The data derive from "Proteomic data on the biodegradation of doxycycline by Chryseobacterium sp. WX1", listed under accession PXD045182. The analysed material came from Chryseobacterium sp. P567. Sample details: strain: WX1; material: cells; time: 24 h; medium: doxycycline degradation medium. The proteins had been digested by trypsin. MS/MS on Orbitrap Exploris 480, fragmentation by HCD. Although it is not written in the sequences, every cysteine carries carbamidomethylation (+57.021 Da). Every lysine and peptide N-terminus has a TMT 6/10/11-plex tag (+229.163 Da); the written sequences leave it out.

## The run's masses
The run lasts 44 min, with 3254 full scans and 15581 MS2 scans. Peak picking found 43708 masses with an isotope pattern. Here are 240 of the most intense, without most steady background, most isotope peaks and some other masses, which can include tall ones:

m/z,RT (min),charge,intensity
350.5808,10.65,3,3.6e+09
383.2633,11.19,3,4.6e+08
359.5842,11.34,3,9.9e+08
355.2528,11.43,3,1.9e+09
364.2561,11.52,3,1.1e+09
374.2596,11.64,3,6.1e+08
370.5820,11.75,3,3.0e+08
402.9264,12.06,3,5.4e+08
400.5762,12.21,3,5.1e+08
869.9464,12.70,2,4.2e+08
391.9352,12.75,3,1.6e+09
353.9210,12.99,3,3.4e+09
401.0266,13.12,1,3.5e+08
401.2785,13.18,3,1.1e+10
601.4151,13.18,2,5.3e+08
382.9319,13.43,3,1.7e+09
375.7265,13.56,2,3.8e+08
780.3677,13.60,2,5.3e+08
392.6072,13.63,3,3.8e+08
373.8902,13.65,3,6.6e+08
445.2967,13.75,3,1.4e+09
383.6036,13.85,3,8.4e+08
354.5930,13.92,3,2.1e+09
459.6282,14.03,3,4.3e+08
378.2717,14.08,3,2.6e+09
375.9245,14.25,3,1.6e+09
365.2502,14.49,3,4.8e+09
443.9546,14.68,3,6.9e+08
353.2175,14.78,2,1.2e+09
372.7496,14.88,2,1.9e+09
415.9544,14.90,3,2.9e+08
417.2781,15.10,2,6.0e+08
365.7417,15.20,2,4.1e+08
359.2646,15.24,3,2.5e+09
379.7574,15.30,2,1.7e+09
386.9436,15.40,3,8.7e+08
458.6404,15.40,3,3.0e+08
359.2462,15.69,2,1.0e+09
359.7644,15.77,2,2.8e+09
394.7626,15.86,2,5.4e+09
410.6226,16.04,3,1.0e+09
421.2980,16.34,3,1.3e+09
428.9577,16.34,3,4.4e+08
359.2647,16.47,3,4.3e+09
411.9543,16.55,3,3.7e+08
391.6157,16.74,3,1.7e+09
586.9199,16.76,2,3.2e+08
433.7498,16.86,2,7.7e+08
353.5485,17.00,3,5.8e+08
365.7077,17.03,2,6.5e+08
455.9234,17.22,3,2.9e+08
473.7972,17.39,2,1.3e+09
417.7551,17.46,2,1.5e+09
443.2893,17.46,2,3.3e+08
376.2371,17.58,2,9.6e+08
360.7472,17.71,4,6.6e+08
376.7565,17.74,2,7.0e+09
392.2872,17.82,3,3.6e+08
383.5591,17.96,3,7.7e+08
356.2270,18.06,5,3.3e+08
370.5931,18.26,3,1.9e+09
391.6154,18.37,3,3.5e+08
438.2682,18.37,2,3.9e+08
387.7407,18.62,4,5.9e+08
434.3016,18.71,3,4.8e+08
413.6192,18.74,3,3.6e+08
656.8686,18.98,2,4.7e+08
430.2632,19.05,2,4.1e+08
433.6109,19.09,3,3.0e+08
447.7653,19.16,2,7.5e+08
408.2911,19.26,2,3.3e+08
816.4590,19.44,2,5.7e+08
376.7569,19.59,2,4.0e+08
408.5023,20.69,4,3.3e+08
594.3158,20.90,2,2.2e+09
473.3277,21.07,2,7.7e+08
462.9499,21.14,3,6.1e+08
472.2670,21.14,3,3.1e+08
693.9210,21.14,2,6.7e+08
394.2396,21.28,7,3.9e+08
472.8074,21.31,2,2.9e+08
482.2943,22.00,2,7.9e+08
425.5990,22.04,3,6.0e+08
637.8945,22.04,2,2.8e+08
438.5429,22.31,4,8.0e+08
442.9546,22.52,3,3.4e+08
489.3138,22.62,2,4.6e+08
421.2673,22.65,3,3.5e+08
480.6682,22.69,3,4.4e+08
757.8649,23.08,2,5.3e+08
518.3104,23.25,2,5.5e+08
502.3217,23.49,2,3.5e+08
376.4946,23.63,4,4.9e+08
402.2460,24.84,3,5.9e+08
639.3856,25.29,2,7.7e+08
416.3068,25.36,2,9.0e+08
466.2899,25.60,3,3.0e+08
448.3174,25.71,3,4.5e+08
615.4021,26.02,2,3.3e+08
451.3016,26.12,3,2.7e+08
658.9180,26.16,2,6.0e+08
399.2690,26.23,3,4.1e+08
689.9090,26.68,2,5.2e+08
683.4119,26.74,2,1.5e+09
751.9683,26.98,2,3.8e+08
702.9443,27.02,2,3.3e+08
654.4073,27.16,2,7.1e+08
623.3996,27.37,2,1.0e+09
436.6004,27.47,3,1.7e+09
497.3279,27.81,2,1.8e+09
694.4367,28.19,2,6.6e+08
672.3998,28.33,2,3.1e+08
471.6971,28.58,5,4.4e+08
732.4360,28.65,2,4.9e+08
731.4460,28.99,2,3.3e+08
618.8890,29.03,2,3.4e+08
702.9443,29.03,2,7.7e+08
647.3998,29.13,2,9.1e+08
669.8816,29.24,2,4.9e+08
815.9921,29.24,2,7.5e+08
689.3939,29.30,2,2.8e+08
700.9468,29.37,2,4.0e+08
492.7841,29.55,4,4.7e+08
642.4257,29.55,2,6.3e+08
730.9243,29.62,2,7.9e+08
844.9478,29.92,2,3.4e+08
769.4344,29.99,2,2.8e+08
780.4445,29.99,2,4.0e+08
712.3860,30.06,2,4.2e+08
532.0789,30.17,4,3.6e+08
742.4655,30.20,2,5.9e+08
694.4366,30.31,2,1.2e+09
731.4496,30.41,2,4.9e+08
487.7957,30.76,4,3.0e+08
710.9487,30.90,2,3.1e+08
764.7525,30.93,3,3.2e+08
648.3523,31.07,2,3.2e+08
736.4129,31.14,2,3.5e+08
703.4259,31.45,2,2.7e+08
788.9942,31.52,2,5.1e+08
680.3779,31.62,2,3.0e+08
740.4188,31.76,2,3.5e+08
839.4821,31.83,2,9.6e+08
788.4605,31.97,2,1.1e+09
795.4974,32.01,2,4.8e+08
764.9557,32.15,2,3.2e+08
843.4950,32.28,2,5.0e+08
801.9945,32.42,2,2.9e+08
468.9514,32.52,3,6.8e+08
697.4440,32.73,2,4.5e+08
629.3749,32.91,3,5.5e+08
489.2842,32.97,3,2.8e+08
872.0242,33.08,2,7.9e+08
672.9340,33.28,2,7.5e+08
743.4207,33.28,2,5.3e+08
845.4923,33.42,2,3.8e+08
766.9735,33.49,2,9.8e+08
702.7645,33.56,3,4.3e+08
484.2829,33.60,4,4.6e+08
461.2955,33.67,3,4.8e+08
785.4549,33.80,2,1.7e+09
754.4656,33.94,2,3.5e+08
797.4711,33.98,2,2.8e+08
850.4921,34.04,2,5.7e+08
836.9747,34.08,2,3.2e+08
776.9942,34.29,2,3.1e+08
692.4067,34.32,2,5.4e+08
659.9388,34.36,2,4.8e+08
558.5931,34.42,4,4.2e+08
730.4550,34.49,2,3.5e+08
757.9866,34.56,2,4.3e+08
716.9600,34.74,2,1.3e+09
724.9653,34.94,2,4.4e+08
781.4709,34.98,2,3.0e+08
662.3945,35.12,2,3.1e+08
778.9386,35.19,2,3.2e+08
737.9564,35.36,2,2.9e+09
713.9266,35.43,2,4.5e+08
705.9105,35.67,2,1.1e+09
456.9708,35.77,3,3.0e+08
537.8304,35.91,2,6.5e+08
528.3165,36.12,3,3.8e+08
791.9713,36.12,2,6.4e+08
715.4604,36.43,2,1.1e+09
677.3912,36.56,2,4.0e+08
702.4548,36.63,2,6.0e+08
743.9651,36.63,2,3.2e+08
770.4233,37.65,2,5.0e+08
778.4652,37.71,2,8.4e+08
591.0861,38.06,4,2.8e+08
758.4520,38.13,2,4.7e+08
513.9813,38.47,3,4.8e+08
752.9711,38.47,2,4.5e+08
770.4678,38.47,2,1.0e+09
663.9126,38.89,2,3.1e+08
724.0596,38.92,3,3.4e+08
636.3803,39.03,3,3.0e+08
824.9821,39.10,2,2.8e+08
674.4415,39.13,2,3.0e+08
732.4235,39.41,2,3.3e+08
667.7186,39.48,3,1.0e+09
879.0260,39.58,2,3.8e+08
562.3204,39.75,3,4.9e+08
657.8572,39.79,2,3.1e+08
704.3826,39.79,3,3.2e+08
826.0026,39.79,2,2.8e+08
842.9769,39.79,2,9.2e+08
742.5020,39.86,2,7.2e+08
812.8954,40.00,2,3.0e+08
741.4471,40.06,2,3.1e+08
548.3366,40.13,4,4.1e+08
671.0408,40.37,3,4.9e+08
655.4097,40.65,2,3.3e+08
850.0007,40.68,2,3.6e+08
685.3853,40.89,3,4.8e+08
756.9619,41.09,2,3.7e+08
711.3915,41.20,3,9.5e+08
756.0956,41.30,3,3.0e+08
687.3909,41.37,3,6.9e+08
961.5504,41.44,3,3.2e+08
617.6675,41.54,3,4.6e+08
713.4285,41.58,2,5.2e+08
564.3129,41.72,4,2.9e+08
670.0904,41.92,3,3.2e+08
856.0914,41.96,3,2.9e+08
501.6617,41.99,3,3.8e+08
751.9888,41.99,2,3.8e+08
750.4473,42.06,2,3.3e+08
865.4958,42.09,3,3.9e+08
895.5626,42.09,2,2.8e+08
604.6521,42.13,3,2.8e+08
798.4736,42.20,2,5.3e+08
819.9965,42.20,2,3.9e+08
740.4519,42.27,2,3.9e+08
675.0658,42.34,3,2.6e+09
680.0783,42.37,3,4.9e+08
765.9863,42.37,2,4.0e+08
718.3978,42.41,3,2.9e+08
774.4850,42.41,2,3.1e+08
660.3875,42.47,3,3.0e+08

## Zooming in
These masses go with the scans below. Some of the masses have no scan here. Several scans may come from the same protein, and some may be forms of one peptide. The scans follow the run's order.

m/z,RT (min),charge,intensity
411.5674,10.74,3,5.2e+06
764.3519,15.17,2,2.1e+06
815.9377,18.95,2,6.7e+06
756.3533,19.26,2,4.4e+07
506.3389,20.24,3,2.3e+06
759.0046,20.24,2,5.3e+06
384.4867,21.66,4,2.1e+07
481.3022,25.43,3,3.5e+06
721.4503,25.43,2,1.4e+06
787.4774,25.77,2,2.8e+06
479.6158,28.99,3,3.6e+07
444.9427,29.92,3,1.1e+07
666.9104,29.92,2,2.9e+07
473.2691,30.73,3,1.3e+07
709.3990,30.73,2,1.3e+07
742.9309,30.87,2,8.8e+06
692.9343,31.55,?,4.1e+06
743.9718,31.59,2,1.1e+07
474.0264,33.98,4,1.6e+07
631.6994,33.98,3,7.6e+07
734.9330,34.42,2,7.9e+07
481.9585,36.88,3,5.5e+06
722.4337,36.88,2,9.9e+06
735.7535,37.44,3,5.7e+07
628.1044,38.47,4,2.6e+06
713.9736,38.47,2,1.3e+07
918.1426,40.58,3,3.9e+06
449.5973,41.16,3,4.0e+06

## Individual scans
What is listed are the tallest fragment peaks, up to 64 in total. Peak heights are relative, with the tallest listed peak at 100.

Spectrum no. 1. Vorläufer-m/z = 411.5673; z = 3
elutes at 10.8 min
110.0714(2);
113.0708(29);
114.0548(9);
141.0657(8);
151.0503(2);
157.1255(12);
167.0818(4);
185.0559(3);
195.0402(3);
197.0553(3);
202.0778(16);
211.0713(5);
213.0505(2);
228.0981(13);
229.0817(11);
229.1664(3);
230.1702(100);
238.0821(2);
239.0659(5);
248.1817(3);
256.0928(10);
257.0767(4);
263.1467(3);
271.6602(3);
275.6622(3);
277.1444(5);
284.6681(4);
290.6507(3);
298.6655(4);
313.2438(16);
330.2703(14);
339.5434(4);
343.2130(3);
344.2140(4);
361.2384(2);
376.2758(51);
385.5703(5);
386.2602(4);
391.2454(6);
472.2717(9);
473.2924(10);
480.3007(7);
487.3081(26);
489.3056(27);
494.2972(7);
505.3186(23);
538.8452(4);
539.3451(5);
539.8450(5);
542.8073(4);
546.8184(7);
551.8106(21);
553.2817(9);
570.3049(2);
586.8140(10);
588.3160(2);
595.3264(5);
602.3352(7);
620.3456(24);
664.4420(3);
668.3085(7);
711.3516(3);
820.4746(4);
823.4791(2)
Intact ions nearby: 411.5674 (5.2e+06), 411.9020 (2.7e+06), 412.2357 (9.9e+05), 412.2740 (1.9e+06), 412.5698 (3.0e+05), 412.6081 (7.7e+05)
What each peak is: whole tag 230.1702 | y1 376.2758 | y2-H2O 487.3081 | y3 620.3456 | y2 505.3186 | y3-H2O 602.3352 | b5-NH3 711.3516
Possible identities: {"TNPADEK": 0.85}
From: MBL fold metallo-hydrolase (EU348_02130, A0A411DI21, Chryseobacterium indologenes)

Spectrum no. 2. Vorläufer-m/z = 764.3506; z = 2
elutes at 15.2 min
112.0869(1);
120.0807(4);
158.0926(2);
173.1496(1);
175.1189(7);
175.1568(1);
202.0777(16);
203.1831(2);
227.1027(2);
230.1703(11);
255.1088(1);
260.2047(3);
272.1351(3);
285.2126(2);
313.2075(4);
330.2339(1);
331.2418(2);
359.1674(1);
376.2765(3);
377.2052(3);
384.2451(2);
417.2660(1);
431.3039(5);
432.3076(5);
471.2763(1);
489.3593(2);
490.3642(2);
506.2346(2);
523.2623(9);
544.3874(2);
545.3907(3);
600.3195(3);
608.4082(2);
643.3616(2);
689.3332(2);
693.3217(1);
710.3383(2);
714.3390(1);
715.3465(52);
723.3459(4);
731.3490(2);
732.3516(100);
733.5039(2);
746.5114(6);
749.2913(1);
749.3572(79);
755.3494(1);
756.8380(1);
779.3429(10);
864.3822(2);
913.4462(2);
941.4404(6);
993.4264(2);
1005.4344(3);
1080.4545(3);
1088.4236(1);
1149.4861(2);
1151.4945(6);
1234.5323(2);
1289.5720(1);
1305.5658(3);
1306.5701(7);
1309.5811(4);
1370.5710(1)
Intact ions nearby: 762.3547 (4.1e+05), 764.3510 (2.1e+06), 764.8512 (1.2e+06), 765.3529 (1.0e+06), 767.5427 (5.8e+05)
What each peak is: precursor-CH4SO++ 732.3516 | y6 749.3572 | b5-CH4SO 715.3465 | whole tag 230.1703 | b5 779.3429 | y4 523.2623 | y1 175.1189 | y10 1151.4945 | b7-CH4SO 941.4404 | imm. F 120.0807 | b4-CH4SO 600.3195 | y9 1080.4545 | y2-NH3 272.1351 | b7 1005.4344 | b1 377.2052 | y7 864.3822 | b2-CH4SO 384.2451 | y8 993.4264 | y6-H2O 731.3490 | y4-NH3 506.2346 | y1-NH3 158.0926 | y3-NH3 359.1674 | imm. R-NH3 112.0869 | b3-CH4SO 471.2763 | precursor-H2O++ 755.3494
Possible identities: {"M(+15.99)ASEDPEFSNR": 0.99}
From: Carboxypeptidase Q (EU348_01100, A0A411DHJ9, Chryseobacterium indologenes)

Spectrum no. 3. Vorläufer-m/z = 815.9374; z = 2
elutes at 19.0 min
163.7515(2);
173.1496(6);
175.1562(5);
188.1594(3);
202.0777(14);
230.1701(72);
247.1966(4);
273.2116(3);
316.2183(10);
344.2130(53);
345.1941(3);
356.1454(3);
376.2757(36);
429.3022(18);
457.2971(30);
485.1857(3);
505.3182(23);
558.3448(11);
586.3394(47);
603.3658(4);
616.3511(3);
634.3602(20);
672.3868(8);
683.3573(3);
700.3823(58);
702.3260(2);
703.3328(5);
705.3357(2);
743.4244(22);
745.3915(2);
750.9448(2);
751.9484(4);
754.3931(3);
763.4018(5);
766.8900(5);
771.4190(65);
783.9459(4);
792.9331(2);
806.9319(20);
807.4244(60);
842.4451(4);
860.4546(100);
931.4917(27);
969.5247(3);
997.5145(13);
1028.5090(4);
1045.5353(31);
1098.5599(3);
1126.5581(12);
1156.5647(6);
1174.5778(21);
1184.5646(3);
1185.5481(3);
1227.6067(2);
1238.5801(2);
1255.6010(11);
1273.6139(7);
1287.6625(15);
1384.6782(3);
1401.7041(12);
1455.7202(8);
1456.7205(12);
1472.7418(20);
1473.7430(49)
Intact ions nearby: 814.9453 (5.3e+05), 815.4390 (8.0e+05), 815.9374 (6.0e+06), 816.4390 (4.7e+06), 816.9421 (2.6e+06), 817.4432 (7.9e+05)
What each peak is: y5 860.4546 | whole tag 230.1701 | b5 771.4190 | precursor-NH3++ 807.4244 | b4 700.3823 | b1 344.2130 | b3 586.3394 | y1 376.2757 | y7 1045.5353 | b2 457.2971 | y6 931.4917 | y2 505.3182 | a5 743.4244 | y8 1174.5778 | y3 634.3602 | precursor-H2O++ 806.9319 | a2 429.3022 | y9 1287.6625 | b7 997.5145 | b8 1126.5581 | b9 1255.6010 | a3 558.3448 | a1 316.2183 | a4 672.3868 | y8-H2O 1156.5647 | y4 763.4018 | y7-NH3 1028.5090 | y5-H2O 842.4451 | b4-NH3 683.3573 | internal PEEE 485.1857 | a7 969.5247 | internal PEE 356.1454 | a8 1098.5599 | y3-H2O 616.3511 | b5-NH3 754.3931 | y4-H2O 745.3915 | a9 1227.6067 | b9-NH3 1238.5801
Possible identities: {"NLENAPEEEK": 0.99}
From: Uncharacterized protein (EU348_12460, A0A411DNK4, Chryseobacterium indologenes)

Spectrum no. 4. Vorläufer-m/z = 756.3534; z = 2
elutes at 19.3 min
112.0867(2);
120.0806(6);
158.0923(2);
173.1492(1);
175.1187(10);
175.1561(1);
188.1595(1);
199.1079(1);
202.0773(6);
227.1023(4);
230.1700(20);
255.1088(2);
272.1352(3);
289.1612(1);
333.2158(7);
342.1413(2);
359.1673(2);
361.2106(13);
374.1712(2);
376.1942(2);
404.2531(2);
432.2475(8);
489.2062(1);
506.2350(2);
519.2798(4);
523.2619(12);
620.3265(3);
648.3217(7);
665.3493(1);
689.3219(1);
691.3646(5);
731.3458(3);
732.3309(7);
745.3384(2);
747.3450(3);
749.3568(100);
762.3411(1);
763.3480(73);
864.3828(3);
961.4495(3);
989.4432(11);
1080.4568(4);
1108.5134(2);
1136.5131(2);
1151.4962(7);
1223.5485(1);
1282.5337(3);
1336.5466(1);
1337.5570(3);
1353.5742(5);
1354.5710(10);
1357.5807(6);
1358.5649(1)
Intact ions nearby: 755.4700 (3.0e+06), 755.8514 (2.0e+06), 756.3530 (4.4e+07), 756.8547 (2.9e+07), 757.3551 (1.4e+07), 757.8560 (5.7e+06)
Compared with scan 2, the neutral mass is about 15.99 Da lighter. The peaks in common include scan 2's y1, y4, y6, y7, y9 and y10. Shifted by that mass: scan 2's b1 to 361.2106, b5 to 763.3480, b7 to 989.4432.
What each peak is: y6 749.3568 | b5 763.3480 | whole tag 230.1700 | b1 361.2106 | y4 523.2619 | b7 989.4432 | y1 175.1187 | b2 432.2475 | y6-NH3 732.3309 | b4 648.3217 | y10 1151.4962 | a1 333.2158 | imm. F 120.0806 | b3 519.2798 | y9 1080.4568 | internal PE 227.1023 | precursor-H2O++ 747.3450 | y2-NH3 272.1352 | y6-H2O 731.3458 | y7 864.3828 | a7 961.4495 | a4 620.3265 | a2 404.2531 | y1-NH3 158.0923 | b8 1136.5131 | y4-NH3 506.2350 | y3-NH3 359.1673 | y3 376.1942 | internal PEF 374.1712 | imm. R-NH3 112.0867 | b5-H2O 745.3384 | a8 1108.5134 | y2 289.1612 | b9 1223.5485 | internal PE-CO 199.1079
Possible identities: {"MASEDPEFSNR": 0.99}
From: Carboxypeptidase Q (EU348_01100, A0A411DHJ9, Chryseobacterium indologenes)

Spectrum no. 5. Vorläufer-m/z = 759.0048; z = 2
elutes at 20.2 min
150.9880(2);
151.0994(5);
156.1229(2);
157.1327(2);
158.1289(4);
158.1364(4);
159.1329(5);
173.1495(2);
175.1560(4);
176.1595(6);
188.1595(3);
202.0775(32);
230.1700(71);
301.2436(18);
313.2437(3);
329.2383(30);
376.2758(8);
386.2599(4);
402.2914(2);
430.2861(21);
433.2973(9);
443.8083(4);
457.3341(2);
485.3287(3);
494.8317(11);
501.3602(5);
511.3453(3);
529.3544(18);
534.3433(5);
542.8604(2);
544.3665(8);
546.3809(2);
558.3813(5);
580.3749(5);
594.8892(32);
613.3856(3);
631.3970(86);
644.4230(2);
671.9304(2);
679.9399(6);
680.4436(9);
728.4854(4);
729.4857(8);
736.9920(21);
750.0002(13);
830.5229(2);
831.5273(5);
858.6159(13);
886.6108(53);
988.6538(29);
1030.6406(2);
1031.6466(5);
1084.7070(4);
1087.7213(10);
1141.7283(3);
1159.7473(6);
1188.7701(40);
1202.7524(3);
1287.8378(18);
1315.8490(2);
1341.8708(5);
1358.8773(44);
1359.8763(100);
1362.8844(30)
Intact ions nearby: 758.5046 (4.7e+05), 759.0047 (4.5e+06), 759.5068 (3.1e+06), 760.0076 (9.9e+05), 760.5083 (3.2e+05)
What each peak is: y4 631.3970 | whole tag 230.1700 | b4 886.6108 | y7 1188.7701 | y7++ 594.8892 | b1 329.2383 | y5 988.6538 | b2 430.2861 | b3 529.3544 | a1 301.2436 | precursor-H2O++ 750.0002 | a4 858.6159 | y5++ 494.8317 | y6 1087.7213 | y2 433.2973 | y6++ 544.3665 | y1 376.2758 | internal TVK 558.3813 | a3 501.3602 | y3 534.3433 | b4++ 443.8083 | b6 1084.7070 | b3-H2O 511.3453 | b7 1141.7283 | y4-H2O 613.3856 | b6++ 542.8604 | internal VK 457.3341 | a2 402.2914
Possible identities: {"VTVKPTGK": 0.99}
From: T9SS type A sorting domain-containing protein (EU348_02120, A0A411DI76, Chryseobacterium indologenes)

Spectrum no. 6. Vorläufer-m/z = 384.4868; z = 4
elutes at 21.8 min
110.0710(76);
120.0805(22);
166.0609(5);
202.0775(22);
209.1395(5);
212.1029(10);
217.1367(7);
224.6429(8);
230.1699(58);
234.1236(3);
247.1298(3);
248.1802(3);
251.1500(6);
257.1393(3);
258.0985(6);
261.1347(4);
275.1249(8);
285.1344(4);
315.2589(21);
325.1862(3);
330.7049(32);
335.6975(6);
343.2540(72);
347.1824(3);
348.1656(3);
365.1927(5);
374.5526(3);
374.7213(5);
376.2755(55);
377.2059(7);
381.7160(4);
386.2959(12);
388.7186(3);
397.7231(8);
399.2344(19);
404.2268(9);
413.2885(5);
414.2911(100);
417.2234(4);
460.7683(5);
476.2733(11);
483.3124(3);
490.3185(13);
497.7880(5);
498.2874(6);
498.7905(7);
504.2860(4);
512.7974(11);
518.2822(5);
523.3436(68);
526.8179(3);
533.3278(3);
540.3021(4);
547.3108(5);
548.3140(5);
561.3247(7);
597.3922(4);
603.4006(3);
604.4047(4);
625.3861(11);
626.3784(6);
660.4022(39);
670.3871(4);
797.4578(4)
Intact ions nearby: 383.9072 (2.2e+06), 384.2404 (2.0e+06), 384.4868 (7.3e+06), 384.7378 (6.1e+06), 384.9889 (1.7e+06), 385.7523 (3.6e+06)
What each peak is: b2 414.2911 | imm. H 110.0710 | b1 343.2540 | y2 523.3436 | whole tag 230.1699 | y1 376.2755 | y3 660.4022 | y3++ 330.7049 | imm. F 120.0805 | a1 315.2589 | y4++ 399.2344 | a2 386.2959 | b4 625.3861 | y6++ 512.7974 | internal PN 212.1029 | internal HH 275.1249 | b7-NH3++ isotope 498.7905 | y7++ 561.3247 | internal IH 251.1500 | b7-NH3++ 498.2874 | b7-H2O++ 497.7880 | internal NIH 365.1927 | y4 797.4578 | a4 597.3922 | y6-NH3++ 504.2860 | internal HF 285.1344 | internal HH-CO 247.1298 | internal HF-CO 257.1393 | internal PNI 325.1862 | y7+++ 374.5526
Possible identities: {"LAPNIHHFK": 0.99}
From: Glutamyl-tRNA reductase (hemA, A0A411DRM1, Chryseobacterium indologenes)

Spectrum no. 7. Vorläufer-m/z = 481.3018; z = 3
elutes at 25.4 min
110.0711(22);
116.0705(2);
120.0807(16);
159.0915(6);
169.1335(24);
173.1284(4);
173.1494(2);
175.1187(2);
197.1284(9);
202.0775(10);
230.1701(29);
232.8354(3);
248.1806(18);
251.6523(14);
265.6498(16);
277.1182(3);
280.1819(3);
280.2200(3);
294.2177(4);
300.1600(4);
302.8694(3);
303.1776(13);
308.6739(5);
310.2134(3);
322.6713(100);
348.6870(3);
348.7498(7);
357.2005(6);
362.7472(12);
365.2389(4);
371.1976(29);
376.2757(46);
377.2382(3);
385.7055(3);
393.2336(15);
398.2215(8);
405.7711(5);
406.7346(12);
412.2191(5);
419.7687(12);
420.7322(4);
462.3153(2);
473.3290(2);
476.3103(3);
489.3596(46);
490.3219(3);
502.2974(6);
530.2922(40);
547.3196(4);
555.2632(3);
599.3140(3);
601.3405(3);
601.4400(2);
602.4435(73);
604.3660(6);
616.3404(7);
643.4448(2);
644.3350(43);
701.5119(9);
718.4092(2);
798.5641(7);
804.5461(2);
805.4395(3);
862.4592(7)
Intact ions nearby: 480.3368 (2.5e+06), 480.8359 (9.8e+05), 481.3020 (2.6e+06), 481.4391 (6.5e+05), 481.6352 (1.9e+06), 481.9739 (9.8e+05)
What each peak is: b3++ 322.6713 | y3 602.4435 | y1 376.2757 | y2 489.3596 | b3 644.3350 | b2 530.2922 | b4++ 371.1976 | whole tag 230.1701 | internal PV-CO 169.1335 | imm. H 110.0711 | b2++ 265.6498 | b1 393.2336 | y4 701.5119 | internal PV 197.1284 | y5 798.5641 | a3 616.3404 | a2 502.2974 | b5-NH3++ 412.2191 | b5++ 420.7322 | a1 365.2389 | internal PVL 310.2134
Possible identities: {"YHNPVLLK": 0.99}
From: Ribosomal RNA small subunit methyltransferase H (rsmH, A0A5R9PJR4, Chryseobacterium indologenes)

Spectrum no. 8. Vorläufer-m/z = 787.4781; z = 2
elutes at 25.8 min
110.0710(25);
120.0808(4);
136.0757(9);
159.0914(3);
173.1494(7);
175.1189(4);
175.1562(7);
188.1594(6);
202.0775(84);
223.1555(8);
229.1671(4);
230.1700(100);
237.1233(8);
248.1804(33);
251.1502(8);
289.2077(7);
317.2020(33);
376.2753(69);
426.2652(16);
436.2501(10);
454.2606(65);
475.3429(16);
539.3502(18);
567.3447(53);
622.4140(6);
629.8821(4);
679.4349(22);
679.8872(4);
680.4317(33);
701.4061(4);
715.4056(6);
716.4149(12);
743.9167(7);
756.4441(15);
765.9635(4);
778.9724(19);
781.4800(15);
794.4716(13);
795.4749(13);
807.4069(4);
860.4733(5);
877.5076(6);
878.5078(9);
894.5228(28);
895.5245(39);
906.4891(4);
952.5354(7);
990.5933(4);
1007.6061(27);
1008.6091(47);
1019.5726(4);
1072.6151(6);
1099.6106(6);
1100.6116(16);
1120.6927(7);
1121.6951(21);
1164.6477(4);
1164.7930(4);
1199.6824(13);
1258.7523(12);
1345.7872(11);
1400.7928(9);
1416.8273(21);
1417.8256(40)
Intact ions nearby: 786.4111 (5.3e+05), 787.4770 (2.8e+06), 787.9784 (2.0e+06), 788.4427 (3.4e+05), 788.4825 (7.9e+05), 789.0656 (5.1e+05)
What each peak is: whole tag 230.1700 | y1 376.2753 | b2 454.2606 | b3 567.3447 | b6 895.5245 | b4 680.4317 | b1 317.2020 | y6 894.5228 | y7 1007.6061 | imm. H 110.0710 | y4 679.4349 | a3 539.3502 | a2 426.2652 | y2 475.3429 | b5 isotope 795.4749 | b5 794.4716 | b2-H2O 436.2501 | internal HI 251.1502 | internal HI-CO 223.1555 | a1 289.2077 | y8 1120.6927 | b7 952.5354 | b8 1099.6106 | y3 622.4140 | b6-H2O 877.5076 | imm. F 120.0808
Possible identities: {"SHIINTGFVK": 0.99}
From: Response regulator transcription factor (EU348_16605, A0A411DQW0, Chryseobacterium indologenes)

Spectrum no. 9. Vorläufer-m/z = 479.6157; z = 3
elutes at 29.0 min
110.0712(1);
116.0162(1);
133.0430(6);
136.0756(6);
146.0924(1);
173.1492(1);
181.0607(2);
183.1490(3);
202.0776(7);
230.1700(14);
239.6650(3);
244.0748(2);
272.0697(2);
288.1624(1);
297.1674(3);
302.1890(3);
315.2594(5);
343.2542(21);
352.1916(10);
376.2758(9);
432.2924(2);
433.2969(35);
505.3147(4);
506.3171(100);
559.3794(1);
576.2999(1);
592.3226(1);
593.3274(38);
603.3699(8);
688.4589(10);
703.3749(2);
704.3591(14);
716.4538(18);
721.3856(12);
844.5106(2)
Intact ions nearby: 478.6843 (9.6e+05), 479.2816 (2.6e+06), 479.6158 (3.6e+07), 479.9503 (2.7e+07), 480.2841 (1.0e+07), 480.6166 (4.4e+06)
What each peak is: b2 506.3171 | y3 593.3274 | y2 433.2969 | b1 343.2542 | b4 716.4538 | whole tag 230.1700 | y4-NH3 704.3591 | y4 721.3856 | a4 688.4589 | y1 376.2758 | b3 603.3699 | imm. Y 136.0756 | imm. C(cam) 133.0430 | a1 315.2594 | y3++ 297.1674 | b5 844.5106 | y4-H2O 703.3749 | y3-NH3 576.2999
Possible identities: {"LYPIQCGK": 0.99}
From: MBL fold metallo-hydrolase (EU348_02130, A0A411DI21, Chryseobacterium indologenes)

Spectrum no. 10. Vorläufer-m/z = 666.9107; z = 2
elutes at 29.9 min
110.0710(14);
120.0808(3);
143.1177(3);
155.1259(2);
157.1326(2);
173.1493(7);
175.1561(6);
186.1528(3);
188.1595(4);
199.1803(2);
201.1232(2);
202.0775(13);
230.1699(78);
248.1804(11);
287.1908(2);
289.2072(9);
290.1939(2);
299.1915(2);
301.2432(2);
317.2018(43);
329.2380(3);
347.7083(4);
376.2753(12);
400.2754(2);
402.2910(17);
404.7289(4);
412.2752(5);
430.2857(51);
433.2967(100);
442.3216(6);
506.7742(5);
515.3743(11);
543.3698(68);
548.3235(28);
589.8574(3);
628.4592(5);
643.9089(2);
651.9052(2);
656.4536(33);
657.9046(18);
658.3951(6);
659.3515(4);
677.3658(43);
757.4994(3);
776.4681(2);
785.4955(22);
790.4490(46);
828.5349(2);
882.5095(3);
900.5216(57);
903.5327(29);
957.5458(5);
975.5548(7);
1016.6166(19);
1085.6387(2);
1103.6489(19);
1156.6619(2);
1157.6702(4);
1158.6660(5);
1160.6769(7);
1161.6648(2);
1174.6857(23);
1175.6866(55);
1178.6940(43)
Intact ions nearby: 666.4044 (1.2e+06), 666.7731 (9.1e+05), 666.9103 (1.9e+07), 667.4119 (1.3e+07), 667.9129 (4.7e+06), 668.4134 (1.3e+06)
What each peak is: y2 433.2967 | whole tag 230.1699 | b3 543.3698 | b6 900.5216 | b2 430.2857 | y5 790.4490 | b1 317.2018 | y4 677.3658 | b4 656.4536 | y6 903.5327 | y3 548.3235 | b5 785.4955 | y7 1016.6166 | precursor-H2O++ 657.9046 | a2 402.2910 | y1 376.2753 | a3 515.3743 | a1 289.2072 | precursor-NH3++ 658.3951 | b7 957.5458 | b2-H2O 412.2752 | a4 628.4592 | y4-H2O 659.3515 | a5 757.4994 | b6-H2O 882.5095
Possible identities: {"SLLIEDGK": 0.99}
From: MBL fold metallo-hydrolase (EU348_02130, A0A411DI21, Chryseobacterium indologenes)

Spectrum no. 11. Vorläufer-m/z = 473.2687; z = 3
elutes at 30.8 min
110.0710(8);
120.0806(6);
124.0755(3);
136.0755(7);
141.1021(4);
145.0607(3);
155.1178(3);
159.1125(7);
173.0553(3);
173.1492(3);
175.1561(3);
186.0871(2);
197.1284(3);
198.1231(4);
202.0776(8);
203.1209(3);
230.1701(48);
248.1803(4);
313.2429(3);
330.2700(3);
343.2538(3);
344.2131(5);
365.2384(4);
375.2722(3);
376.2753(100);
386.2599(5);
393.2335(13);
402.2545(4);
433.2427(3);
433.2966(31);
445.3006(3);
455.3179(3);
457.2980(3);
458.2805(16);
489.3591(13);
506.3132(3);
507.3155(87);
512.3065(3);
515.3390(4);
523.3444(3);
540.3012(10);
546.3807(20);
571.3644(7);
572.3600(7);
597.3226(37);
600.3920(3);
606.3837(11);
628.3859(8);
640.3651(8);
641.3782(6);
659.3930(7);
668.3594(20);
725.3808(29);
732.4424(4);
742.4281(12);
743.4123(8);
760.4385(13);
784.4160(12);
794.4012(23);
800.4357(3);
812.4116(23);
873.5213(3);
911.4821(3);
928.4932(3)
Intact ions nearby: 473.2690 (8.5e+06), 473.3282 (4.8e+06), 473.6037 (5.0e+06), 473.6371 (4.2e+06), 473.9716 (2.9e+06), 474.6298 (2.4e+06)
What each peak is: y1 376.2753 | y2 507.3155 | whole tag 230.1701 | b3 597.3226 | b5 725.3808 | b6-H2O 794.4012 | b6 812.4116 | b4 668.3594 | b1 393.2335 | a6 784.4160 | y3 606.3837 | b2 540.3012 | a4 640.3651 | imm. Y 136.0755 | imm. F 120.0806 | a1 365.2384 | internal GS 145.0607 | a2 512.3065 | b7 911.4821 | internal GAG 186.0871
Possible identities: {"YFGAGSVMK": 0.99}
From: SRPBCC domain-containing protein (EU348_09800, A0A411DM67, Chryseobacterium indologenes)

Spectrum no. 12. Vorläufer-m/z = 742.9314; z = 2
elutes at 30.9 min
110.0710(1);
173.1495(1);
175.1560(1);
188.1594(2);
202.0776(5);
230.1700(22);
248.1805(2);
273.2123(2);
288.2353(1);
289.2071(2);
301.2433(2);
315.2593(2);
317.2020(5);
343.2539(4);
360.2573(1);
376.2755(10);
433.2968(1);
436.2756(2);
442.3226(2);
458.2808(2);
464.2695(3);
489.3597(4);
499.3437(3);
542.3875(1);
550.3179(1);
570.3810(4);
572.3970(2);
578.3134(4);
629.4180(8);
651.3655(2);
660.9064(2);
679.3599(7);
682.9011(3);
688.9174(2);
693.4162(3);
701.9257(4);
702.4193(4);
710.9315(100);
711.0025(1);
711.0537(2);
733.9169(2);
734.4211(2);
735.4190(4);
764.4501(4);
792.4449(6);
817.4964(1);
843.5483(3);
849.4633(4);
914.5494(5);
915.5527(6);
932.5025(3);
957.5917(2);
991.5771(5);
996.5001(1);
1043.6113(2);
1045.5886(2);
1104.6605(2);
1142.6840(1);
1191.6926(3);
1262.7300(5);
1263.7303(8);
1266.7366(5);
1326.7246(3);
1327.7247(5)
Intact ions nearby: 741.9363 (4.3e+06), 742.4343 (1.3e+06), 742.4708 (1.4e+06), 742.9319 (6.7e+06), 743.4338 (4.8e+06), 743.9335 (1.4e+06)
What each peak is: precursor-CH4SO++ 710.9315 | whole tag 230.1700 | y1 376.2755 | y4-CH4SO 629.4180 | b4 679.3599 | b5 792.4449 | b1 317.2020 | b3 578.3134 | b6 849.4633 | a5 764.4501 | y2 489.3597 | b7-CH4SO 932.5025 | y4 693.4162 | b2 464.2695 | y6-CH4SO 843.5483 | a2 436.2756 | y3-CH4SO 572.3970 | y8-CH4SO 1104.6605 | y7-CH4SO 957.5917 | b8-CH4SO 1045.5886 | a4 651.3655 | a1 289.2071 | precursor-NH3++ 734.4211 | b7 996.5001 | a3 550.3179
Possible identities: {"SFNTIGM(+15.99)IK": 0.99}
From: Carboxypeptidase Q (EU348_01100, A0A411DHJ9, Chryseobacterium indologenes)

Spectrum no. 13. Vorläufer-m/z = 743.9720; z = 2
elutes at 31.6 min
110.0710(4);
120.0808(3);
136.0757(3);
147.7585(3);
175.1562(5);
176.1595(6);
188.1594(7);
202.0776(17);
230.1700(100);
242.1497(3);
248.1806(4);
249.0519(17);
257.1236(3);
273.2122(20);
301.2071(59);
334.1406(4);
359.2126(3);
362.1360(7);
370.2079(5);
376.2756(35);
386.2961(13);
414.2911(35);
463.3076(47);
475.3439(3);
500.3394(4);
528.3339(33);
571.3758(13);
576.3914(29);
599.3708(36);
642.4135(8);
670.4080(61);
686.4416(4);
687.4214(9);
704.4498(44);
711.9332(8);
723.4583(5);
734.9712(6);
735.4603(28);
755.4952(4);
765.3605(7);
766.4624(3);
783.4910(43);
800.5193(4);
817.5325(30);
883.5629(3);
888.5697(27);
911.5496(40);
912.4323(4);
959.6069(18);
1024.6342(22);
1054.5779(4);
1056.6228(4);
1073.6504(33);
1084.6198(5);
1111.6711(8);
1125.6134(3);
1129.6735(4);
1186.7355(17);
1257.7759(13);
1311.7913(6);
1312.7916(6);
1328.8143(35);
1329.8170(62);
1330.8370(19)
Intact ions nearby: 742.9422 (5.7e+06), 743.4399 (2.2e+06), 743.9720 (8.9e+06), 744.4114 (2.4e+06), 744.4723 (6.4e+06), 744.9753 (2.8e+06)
What each peak is: whole tag 230.1700 | b5 670.4080 | b1 301.2071 | y2 463.3076 | y4 704.4498 | b6 783.4910 | b7 911.5496 | b4 599.3708 | b2 414.2911 | y1 376.2756 | y8 1073.6504 | b3 528.3339 | y5 817.5325 | y3 576.3914 | precursor-NH3++ 735.4603 | y6 888.5697 | b8 1024.6342 | a1 273.2122 | y7 959.6069 | y9 1186.7355 | a2 386.2961 | a4 571.3758 | y4-NH3 687.4214 | b9 1111.6711 | a5 642.4135 | precursor-H2O++ 734.9712 | internal INAA 370.2079 | a3 500.3394 | a6 755.4952 | y8-NH3 1056.6228 | y4-H2O 686.4416 | internal IQ 242.1497 | internal NAA 257.1236 | b6-NH3 766.4624
Possible identities: {"AINAAIQISK": 0.99}
From: Glutamyl-tRNA reductase (hemA, A0A411DRM1, Chryseobacterium indologenes)

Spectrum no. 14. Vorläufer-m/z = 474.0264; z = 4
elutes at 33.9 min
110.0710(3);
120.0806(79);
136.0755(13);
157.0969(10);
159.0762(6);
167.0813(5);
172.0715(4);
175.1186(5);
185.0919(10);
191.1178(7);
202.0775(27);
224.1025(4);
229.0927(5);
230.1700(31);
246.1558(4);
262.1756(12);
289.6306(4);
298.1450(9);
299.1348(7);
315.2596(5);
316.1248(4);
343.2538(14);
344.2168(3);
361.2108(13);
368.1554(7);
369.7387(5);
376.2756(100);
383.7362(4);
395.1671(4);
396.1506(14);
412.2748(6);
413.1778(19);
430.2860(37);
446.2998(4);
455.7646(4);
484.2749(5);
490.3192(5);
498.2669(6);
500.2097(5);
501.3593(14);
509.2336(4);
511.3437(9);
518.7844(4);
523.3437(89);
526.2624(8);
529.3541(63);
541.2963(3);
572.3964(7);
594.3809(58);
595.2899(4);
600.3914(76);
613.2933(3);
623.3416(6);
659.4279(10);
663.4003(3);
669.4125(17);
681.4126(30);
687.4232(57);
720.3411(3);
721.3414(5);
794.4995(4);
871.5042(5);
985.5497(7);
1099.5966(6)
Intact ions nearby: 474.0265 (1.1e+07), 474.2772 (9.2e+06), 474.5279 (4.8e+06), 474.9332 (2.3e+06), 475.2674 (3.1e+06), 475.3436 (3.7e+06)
What each peak is: y1 376.2756 | y2 523.3437 | imm. F 120.0806 | b4 600.3914 | b3 529.3541 | y3 594.3809 | b5 687.4232 | b2 430.2860 | whole tag 230.1700 | y4 681.4126 | internal PSGGN 413.1778 | b5-H2O 669.4125 | b1 343.2538 | a3 501.3593 | y2++ 262.1756 | internal SP-CO 157.0969 | a5 659.4279 | internal SP 185.0919 | b3-H2O 511.3437 | internal PSGGNL 526.2624 | b9 985.5497 | internal PSGG 299.1348 | a4 572.3964 | b2-H2O 412.2748 | internal AS 159.0762 | b10 1099.5966 | internal GGN 229.0927 | a1 315.2596 | internal SP-H2O 167.0813 | b7 871.5042 | internal SGGN 316.1248 | y5 794.4995 | internal GN 172.0715 | y4-H2O 663.4003
Possible identities: {"ISVASPSGGNLSAFK": 0.99}
From: Uncharacterized protein (EU348_20175, A0A411DSN5, Chryseobacterium indologenes)

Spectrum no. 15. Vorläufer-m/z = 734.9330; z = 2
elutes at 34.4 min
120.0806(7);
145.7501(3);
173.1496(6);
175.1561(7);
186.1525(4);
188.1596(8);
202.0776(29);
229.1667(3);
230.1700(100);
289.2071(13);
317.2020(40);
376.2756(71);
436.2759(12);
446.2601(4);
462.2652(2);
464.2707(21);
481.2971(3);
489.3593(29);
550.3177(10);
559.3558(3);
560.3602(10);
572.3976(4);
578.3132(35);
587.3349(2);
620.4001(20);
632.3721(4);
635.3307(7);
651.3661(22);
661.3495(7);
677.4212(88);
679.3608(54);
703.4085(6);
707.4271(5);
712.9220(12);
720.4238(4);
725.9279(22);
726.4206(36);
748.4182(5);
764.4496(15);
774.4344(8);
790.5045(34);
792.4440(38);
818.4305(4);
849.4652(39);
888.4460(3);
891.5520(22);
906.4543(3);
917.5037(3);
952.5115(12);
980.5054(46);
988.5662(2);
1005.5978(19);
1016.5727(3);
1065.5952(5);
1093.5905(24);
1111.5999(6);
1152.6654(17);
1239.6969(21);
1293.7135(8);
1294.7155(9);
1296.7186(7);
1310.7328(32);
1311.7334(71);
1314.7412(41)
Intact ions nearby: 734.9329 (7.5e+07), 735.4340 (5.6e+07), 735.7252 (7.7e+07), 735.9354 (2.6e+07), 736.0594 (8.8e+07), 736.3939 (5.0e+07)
Against scan 12, this peptide measures about 16.00 Da lighter. Shared peaks include that scan's b1, b2, b3, b4, b5, b6, y1 and y2. Moved by the same mass: scan 12's b7 to 980.5054, y4 to 677.4212.
What each peak is: whole tag 230.1700 | y4 677.4212 | y1 376.2756 | b4 679.3608 | b7 980.5054 | b1 317.2020 | b6 849.4652 | b5 792.4440 | precursor-NH3++ 726.4206 | b3 578.3132 | y5 790.5045 | y2 489.3593 | b8 1093.5905 | y6 891.5520 | precursor-H2O++ 725.9279 | a4 651.3661 | b2 464.2707 | y3 620.4001 | y7 1005.5978 | y8 1152.6654 | a5 764.4496 | a1 289.2071 | a7 952.5115 | a2 436.2759 | a3 550.3177 | b5-H2O 774.4344 | imm. F 120.0806 | b4-H2O 661.3495 | a8 1065.5952 | b2-H2O 446.2601 | y7-NH3 988.5662
Possible identities: {"SFNTIGMIK": 0.99}
From: Carboxypeptidase Q (EU348_01100, A0A411DHJ9, Chryseobacterium indologenes)

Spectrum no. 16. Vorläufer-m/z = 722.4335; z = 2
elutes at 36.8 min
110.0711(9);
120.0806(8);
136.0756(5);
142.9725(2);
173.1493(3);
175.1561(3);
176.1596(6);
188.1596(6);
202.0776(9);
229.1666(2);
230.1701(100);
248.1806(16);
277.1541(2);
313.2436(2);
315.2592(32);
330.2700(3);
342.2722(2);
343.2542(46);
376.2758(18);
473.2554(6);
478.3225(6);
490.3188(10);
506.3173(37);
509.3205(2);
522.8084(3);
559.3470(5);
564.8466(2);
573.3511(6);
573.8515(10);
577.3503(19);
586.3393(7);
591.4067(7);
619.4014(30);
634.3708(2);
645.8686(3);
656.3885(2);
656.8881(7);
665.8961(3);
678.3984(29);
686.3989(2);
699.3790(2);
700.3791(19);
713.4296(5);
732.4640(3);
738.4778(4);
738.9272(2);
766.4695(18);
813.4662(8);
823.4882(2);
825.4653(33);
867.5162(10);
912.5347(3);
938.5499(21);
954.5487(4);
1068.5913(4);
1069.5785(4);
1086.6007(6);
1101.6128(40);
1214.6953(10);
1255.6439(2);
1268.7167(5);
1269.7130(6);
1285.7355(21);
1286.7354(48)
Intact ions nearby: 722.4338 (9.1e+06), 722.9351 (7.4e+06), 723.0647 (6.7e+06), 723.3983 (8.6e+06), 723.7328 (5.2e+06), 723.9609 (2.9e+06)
What each peak is: whole tag 230.1701 | b1 343.2542 | y7 1101.6128 | b2 506.3173 | y5 825.4653 | a1 315.2592 | b3 619.4014 | y4 678.3984 | y6 938.5499 | y3 577.3503 | y1 376.2758 | b4 766.4695 | y2 490.3188 | b5 867.5162 | imm. F 120.0806 | a3 591.4067 | a2 478.3225 | precursor-H2O++ 713.4296 | imm. Y 136.0756 | b6 954.5487 | b7 1068.5913 | a4 738.4778 | internal YL 277.1541
Possible identities: {"IYLFTSNK": 0.90, "IYIFTSNK": 0.10}
Leucine and isoleucine cannot be told apart here.
From: SDR family NAD(P)-dependent oxidoreductase (EU348_16805, A0A411DQW2, Chryseobacterium indologenes)

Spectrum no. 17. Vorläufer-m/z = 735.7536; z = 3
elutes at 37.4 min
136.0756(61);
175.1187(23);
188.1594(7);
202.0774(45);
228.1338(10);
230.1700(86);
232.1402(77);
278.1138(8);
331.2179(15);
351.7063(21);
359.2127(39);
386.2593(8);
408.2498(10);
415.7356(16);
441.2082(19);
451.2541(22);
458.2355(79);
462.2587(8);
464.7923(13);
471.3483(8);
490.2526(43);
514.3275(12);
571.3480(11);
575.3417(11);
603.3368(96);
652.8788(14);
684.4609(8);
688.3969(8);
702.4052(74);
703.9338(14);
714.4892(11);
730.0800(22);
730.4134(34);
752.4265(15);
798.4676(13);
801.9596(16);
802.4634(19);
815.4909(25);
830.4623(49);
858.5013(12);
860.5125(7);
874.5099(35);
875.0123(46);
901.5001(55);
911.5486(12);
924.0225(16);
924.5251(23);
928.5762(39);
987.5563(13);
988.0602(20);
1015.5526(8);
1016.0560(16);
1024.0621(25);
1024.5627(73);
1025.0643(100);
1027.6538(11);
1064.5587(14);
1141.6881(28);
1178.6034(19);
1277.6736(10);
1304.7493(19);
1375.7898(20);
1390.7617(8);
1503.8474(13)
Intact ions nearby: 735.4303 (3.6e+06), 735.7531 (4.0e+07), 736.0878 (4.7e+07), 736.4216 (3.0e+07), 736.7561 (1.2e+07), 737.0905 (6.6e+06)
What each peak is: b3 603.3368 | whole tag 230.1700 | y4 458.2355 | y2 232.1402 | b4 702.4052 | imm. Y 136.0756 | b6 901.5001 | b5 830.4623 | b11++ isotope 875.0123 | b2 490.2526 | b1 359.2127 | y6 928.5762 | b11++ 874.5099 | precursor-NH3+++ isotope 730.4134 | y8 1141.6881 | y5 815.4909 | y14++ isotope 924.5251 | y1 175.1187 | precursor-NH3+++ 730.0800 | b13++ isotope 988.0602 | y10 1375.7898 | y4-NH3 441.2082 | y9 1304.7493 | b8 1178.6034 | a5 802.4634 | y12++ 801.9596 | y14++ 924.0225 | a1 331.2179 | y11++ 752.4265 | b7 1064.5587 | y9++ 652.8788 | y11 1503.8474 | b13++ 987.5563 | y5-NH3 798.4676 | y6++ 464.7923 | y13++ 858.5013 | y7++ 514.3275 | y6-NH3 911.5486 | a3 575.3417 | y7 1027.6538 | y8++ 571.3480 | b9 1277.6736 | y5++ 408.2498 | internal VQ 228.1338 | internal YN 278.1138 | internal NVLK 684.4609 | a2 462.2587 | internal LK 471.3483 | y10++ 688.3969 | b10 1390.7617
Possible identities: {"EMLVQAYNVLKPEGR": 0.99}
From: a variant or close relative of Ribosomal RNA small subunit methyltransferase H (rsmH, A0A5R9PJR4, Chryseobacterium indologenes)

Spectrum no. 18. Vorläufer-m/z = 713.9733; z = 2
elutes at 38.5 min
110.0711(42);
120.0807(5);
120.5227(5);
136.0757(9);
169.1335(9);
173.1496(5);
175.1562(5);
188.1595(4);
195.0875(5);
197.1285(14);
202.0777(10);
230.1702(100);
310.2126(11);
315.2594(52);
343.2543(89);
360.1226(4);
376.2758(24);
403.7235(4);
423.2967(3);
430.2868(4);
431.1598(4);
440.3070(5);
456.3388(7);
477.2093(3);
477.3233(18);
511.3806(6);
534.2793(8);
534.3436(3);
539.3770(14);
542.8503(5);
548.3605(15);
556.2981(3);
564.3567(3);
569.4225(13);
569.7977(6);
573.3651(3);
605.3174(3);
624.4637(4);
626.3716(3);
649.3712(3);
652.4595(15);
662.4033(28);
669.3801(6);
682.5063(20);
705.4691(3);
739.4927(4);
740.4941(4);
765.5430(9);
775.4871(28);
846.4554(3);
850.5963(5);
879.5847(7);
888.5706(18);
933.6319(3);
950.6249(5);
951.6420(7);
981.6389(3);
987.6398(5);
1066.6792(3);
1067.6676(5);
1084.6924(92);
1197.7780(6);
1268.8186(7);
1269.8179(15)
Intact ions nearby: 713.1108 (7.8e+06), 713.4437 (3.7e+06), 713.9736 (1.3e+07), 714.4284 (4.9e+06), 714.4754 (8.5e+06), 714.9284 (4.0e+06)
What each peak is: whole tag 230.1702 | y8 1084.6924 | b1 343.2543 | a1 315.2594 | y5 775.4871 | y4 662.4033 | y1 376.2758 | y2 477.3233 | y6 888.5706 | y3 548.3605 | b4 652.4595 | b3 539.3770 | internal PV 197.1285 | internal PVI 310.2126 | b5 765.5430 | internal PV-CO 169.1335 | b6 879.5847 | a3 511.3806 | y8-NH3 1067.6676 | b7 950.6249 | y7 987.6398 | b2 440.3070 | y8++ 542.8503 | a4 624.4637 | internal PVIL 423.2967 | y8-H2O 1066.6792
Possible identities: {"LPVILNATK": 0.99}
From: 4-alpha-glucanotransferase (EU348_19770, A0A411DSE1, Chryseobacterium indologenes)

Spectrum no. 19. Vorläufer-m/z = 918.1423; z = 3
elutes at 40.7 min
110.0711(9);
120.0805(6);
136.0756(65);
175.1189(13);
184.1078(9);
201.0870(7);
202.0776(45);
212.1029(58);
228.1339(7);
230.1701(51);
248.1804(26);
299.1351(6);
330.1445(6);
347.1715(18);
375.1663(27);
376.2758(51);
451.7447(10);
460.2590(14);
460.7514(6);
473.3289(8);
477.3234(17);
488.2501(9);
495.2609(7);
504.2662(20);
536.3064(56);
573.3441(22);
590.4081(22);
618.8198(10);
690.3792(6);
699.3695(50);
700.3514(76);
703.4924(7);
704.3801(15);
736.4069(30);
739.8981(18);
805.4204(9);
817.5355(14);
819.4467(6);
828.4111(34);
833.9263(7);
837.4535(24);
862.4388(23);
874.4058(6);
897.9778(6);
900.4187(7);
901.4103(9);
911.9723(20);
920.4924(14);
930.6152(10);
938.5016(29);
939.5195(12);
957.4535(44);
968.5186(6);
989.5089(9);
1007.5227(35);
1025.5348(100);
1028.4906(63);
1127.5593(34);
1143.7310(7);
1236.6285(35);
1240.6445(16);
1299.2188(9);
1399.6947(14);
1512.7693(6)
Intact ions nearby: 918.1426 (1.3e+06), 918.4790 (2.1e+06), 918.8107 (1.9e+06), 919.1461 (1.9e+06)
What each peak is: b7 1025.5348 | imm. Y 136.0756 | y6 1028.4906 | internal PN 212.1029 | y2 536.3064 | y1 376.2758 | whole tag 230.1701 | y3 699.3695 | y5 957.4535 | b9 1236.6285 | b7-H2O 1007.5227 | y7 1127.5593 | y4 828.4111 | b4 736.4069 | b6 938.5016 | internal PNY 375.1663 | b5 837.4535 | b3 573.3441 | y8 1240.6445 | b2 460.2590 | b6-H2O 920.4924 | b10 1399.6947 | internal PNYL 488.2501 | internal PN-CO 184.1078 | internal AE 201.0870 | internal SPN 299.1351 | b5-H2O 819.4467 | b11 1512.7693
Possible identities: {"TEIYTTSPNYLLVAEEYCK": 0.99}
From: Glutamyl-tRNA reductase (hemA, A0A411DRM1, Chryseobacterium indologenes)

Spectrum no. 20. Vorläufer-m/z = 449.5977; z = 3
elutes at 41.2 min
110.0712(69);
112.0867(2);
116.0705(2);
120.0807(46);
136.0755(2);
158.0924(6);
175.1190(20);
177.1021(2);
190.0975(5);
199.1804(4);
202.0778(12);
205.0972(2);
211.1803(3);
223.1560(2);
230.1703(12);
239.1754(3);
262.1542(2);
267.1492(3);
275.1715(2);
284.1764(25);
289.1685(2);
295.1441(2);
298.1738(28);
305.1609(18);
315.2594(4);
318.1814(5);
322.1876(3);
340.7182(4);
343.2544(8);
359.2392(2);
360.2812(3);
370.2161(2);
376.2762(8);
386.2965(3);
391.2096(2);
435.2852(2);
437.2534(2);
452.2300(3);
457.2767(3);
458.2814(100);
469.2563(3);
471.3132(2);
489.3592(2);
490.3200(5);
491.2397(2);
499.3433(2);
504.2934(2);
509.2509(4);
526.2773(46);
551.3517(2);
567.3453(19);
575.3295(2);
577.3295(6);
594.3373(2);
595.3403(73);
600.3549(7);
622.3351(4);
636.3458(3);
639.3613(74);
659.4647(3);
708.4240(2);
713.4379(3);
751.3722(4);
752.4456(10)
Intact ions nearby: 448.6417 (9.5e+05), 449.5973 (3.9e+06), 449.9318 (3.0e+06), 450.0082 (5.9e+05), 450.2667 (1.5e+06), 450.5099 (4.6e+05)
What each peak is: b2 458.2814 | y5 639.3613 | b3 595.3403 | imm. H 110.0712 | y4 526.2773 | imm. F 120.0807 | b3++ 298.1738 | y1 175.1190 | a3 567.3453 | y2-NH3 305.1609 | whole tag 230.1703 | y6 752.4456 | b1 343.2544 | b3-H2O 577.3295 | y1-NH3 158.0924 | internal LGF 318.1814 | a1 315.2594 | y5-NH3 622.3351 | y4-NH3 509.2509 | y3 469.2563 | y3-NH3 452.2300 | y2 322.1876 | internal FF-CO 267.1492 | internal GF 205.0972 | internal GF-CO 177.1021 | imm. R-NH3 112.0867 | b3-H2O++ 289.1685 | internal FF 295.1441 | b4 708.4240 | b7-H2O++ 504.2934
Possible identities: {"IDHILGFFR": 0.99}
From: 4-alpha-glucanotransferase (EU348_19770, A0A411DSE1, Chryseobacterium indologenes)

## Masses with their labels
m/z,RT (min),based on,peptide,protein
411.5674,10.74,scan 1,TNPADEK,MBL fold metallo-hydrolase (A0A411DI21)
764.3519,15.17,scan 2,M(+15.99)ASEDPEFSNR,Carboxypeptidase Q (A0A411DHJ9)
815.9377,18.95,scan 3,NLENAPEEEK,Uncharacterized protein (A0A411DNK4)
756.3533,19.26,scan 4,MASEDPEFSNR,Carboxypeptidase Q (A0A411DHJ9)
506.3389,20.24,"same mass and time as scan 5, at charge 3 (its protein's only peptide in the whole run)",VTVKPTGK,T9SS type A sorting domain-containing protein (A0A411DI76) (rests on one peptide)
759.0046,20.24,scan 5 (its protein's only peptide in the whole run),VTVKPTGK,T9SS type A sorting domain-containing protein (A0A411DI76) (rests on one peptide)
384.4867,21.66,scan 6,LAPNIHHFK,hemA
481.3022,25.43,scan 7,YHNPVLLK,rsmH
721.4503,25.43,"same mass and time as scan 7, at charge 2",YHNPVLLK,rsmH
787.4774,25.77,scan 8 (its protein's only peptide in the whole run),SHIINTGFVK,Response regulator transcription factor (A0A411DQW0) (rests on one peptide)
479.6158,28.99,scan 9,LYPIQCGK,MBL fold metallo-hydrolase (A0A411DI21)
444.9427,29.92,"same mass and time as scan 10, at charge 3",SLLIEDGK,MBL fold metallo-hydrolase (A0A411DI21)
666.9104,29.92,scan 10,SLLIEDGK,MBL fold metallo-hydrolase (A0A411DI21)
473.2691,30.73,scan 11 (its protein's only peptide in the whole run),YFGAGSVMK,SRPBCC domain-containing protein (A0A411DM67) (rests on one peptide)
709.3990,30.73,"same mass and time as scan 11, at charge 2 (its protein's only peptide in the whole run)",YFGAGSVMK,SRPBCC domain-containing protein (A0A411DM67) (rests on one peptide)
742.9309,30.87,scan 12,SFNTIGM(+15.99)IK,Carboxypeptidase Q (A0A411DHJ9)
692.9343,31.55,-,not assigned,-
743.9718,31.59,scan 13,AINAAIQISK,hemA
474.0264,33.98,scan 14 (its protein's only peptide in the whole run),ISVASPSGGNLSAFK,Uncharacterized protein (A0A411DSN5) (rests on one peptide)
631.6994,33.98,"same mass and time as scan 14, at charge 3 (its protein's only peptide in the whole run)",ISVASPSGGNLSAFK,Uncharacterized protein (A0A411DSN5) (rests on one peptide)
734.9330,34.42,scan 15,SFNTIGMIK,Carboxypeptidase Q (A0A411DHJ9)
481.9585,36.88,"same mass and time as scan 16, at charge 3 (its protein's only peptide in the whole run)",IYLFTSNK,SDR family NAD(P)-dependent oxidoreductase (A0A411DQW2) (rests on one peptide)
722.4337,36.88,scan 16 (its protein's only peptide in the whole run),IYLFTSNK,SDR family NAD(P)-dependent oxidoreductase (A0A411DQW2) (rests on one peptide)
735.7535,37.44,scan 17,EMLVQAYNVLKPEGR,a variant or close relative of rsmH
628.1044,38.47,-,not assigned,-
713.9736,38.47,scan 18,LPVILNATK,4-alpha-glucanotransferase (A0A411DSE1)
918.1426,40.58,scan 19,TEIYTTSPNYLLVAEEYCK,hemA
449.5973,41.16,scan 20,IDHILGFFR,4-alpha-glucanotransferase (A0A411DSE1)

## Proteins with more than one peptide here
- Scans 1, 9 and 10: 3 peptides of MBL fold metallo-hydrolase (EU348_02130, A0A411DI21, Chryseobacterium indologenes). These scans cover residues 3-10, 30-36 and 45-52 of its 288 residues.
- Scans 2, 4, 12 and 15: 2 peptides of Carboxypeptidase Q (EU348_01100, A0A411DHJ9, Chryseobacterium indologenes). These scans cover residues 283-291 and 483-493 of its 523 residues.
- Scans 6, 13 and 19: 3 peptides of Glutamyl-tRNA reductase (hemA, A0A411DRM1, Chryseobacterium indologenes). These scans cover residues 62-80, 147-156 and 342-350 of its 424 residues.
- Scans 7 and 17: 2 peptides of Ribosomal RNA small subunit methyltransferase H (rsmH, A0A5R9PJR4, Chryseobacterium indologenes) or of its close relatives.
- Scans 18 and 20: 2 peptides of 4-alpha-glucanotransferase (EU348_19770, A0A411DSE1, Chryseobacterium indologenes). These scans cover residues 525-533 and 700-708 of its 883 residues.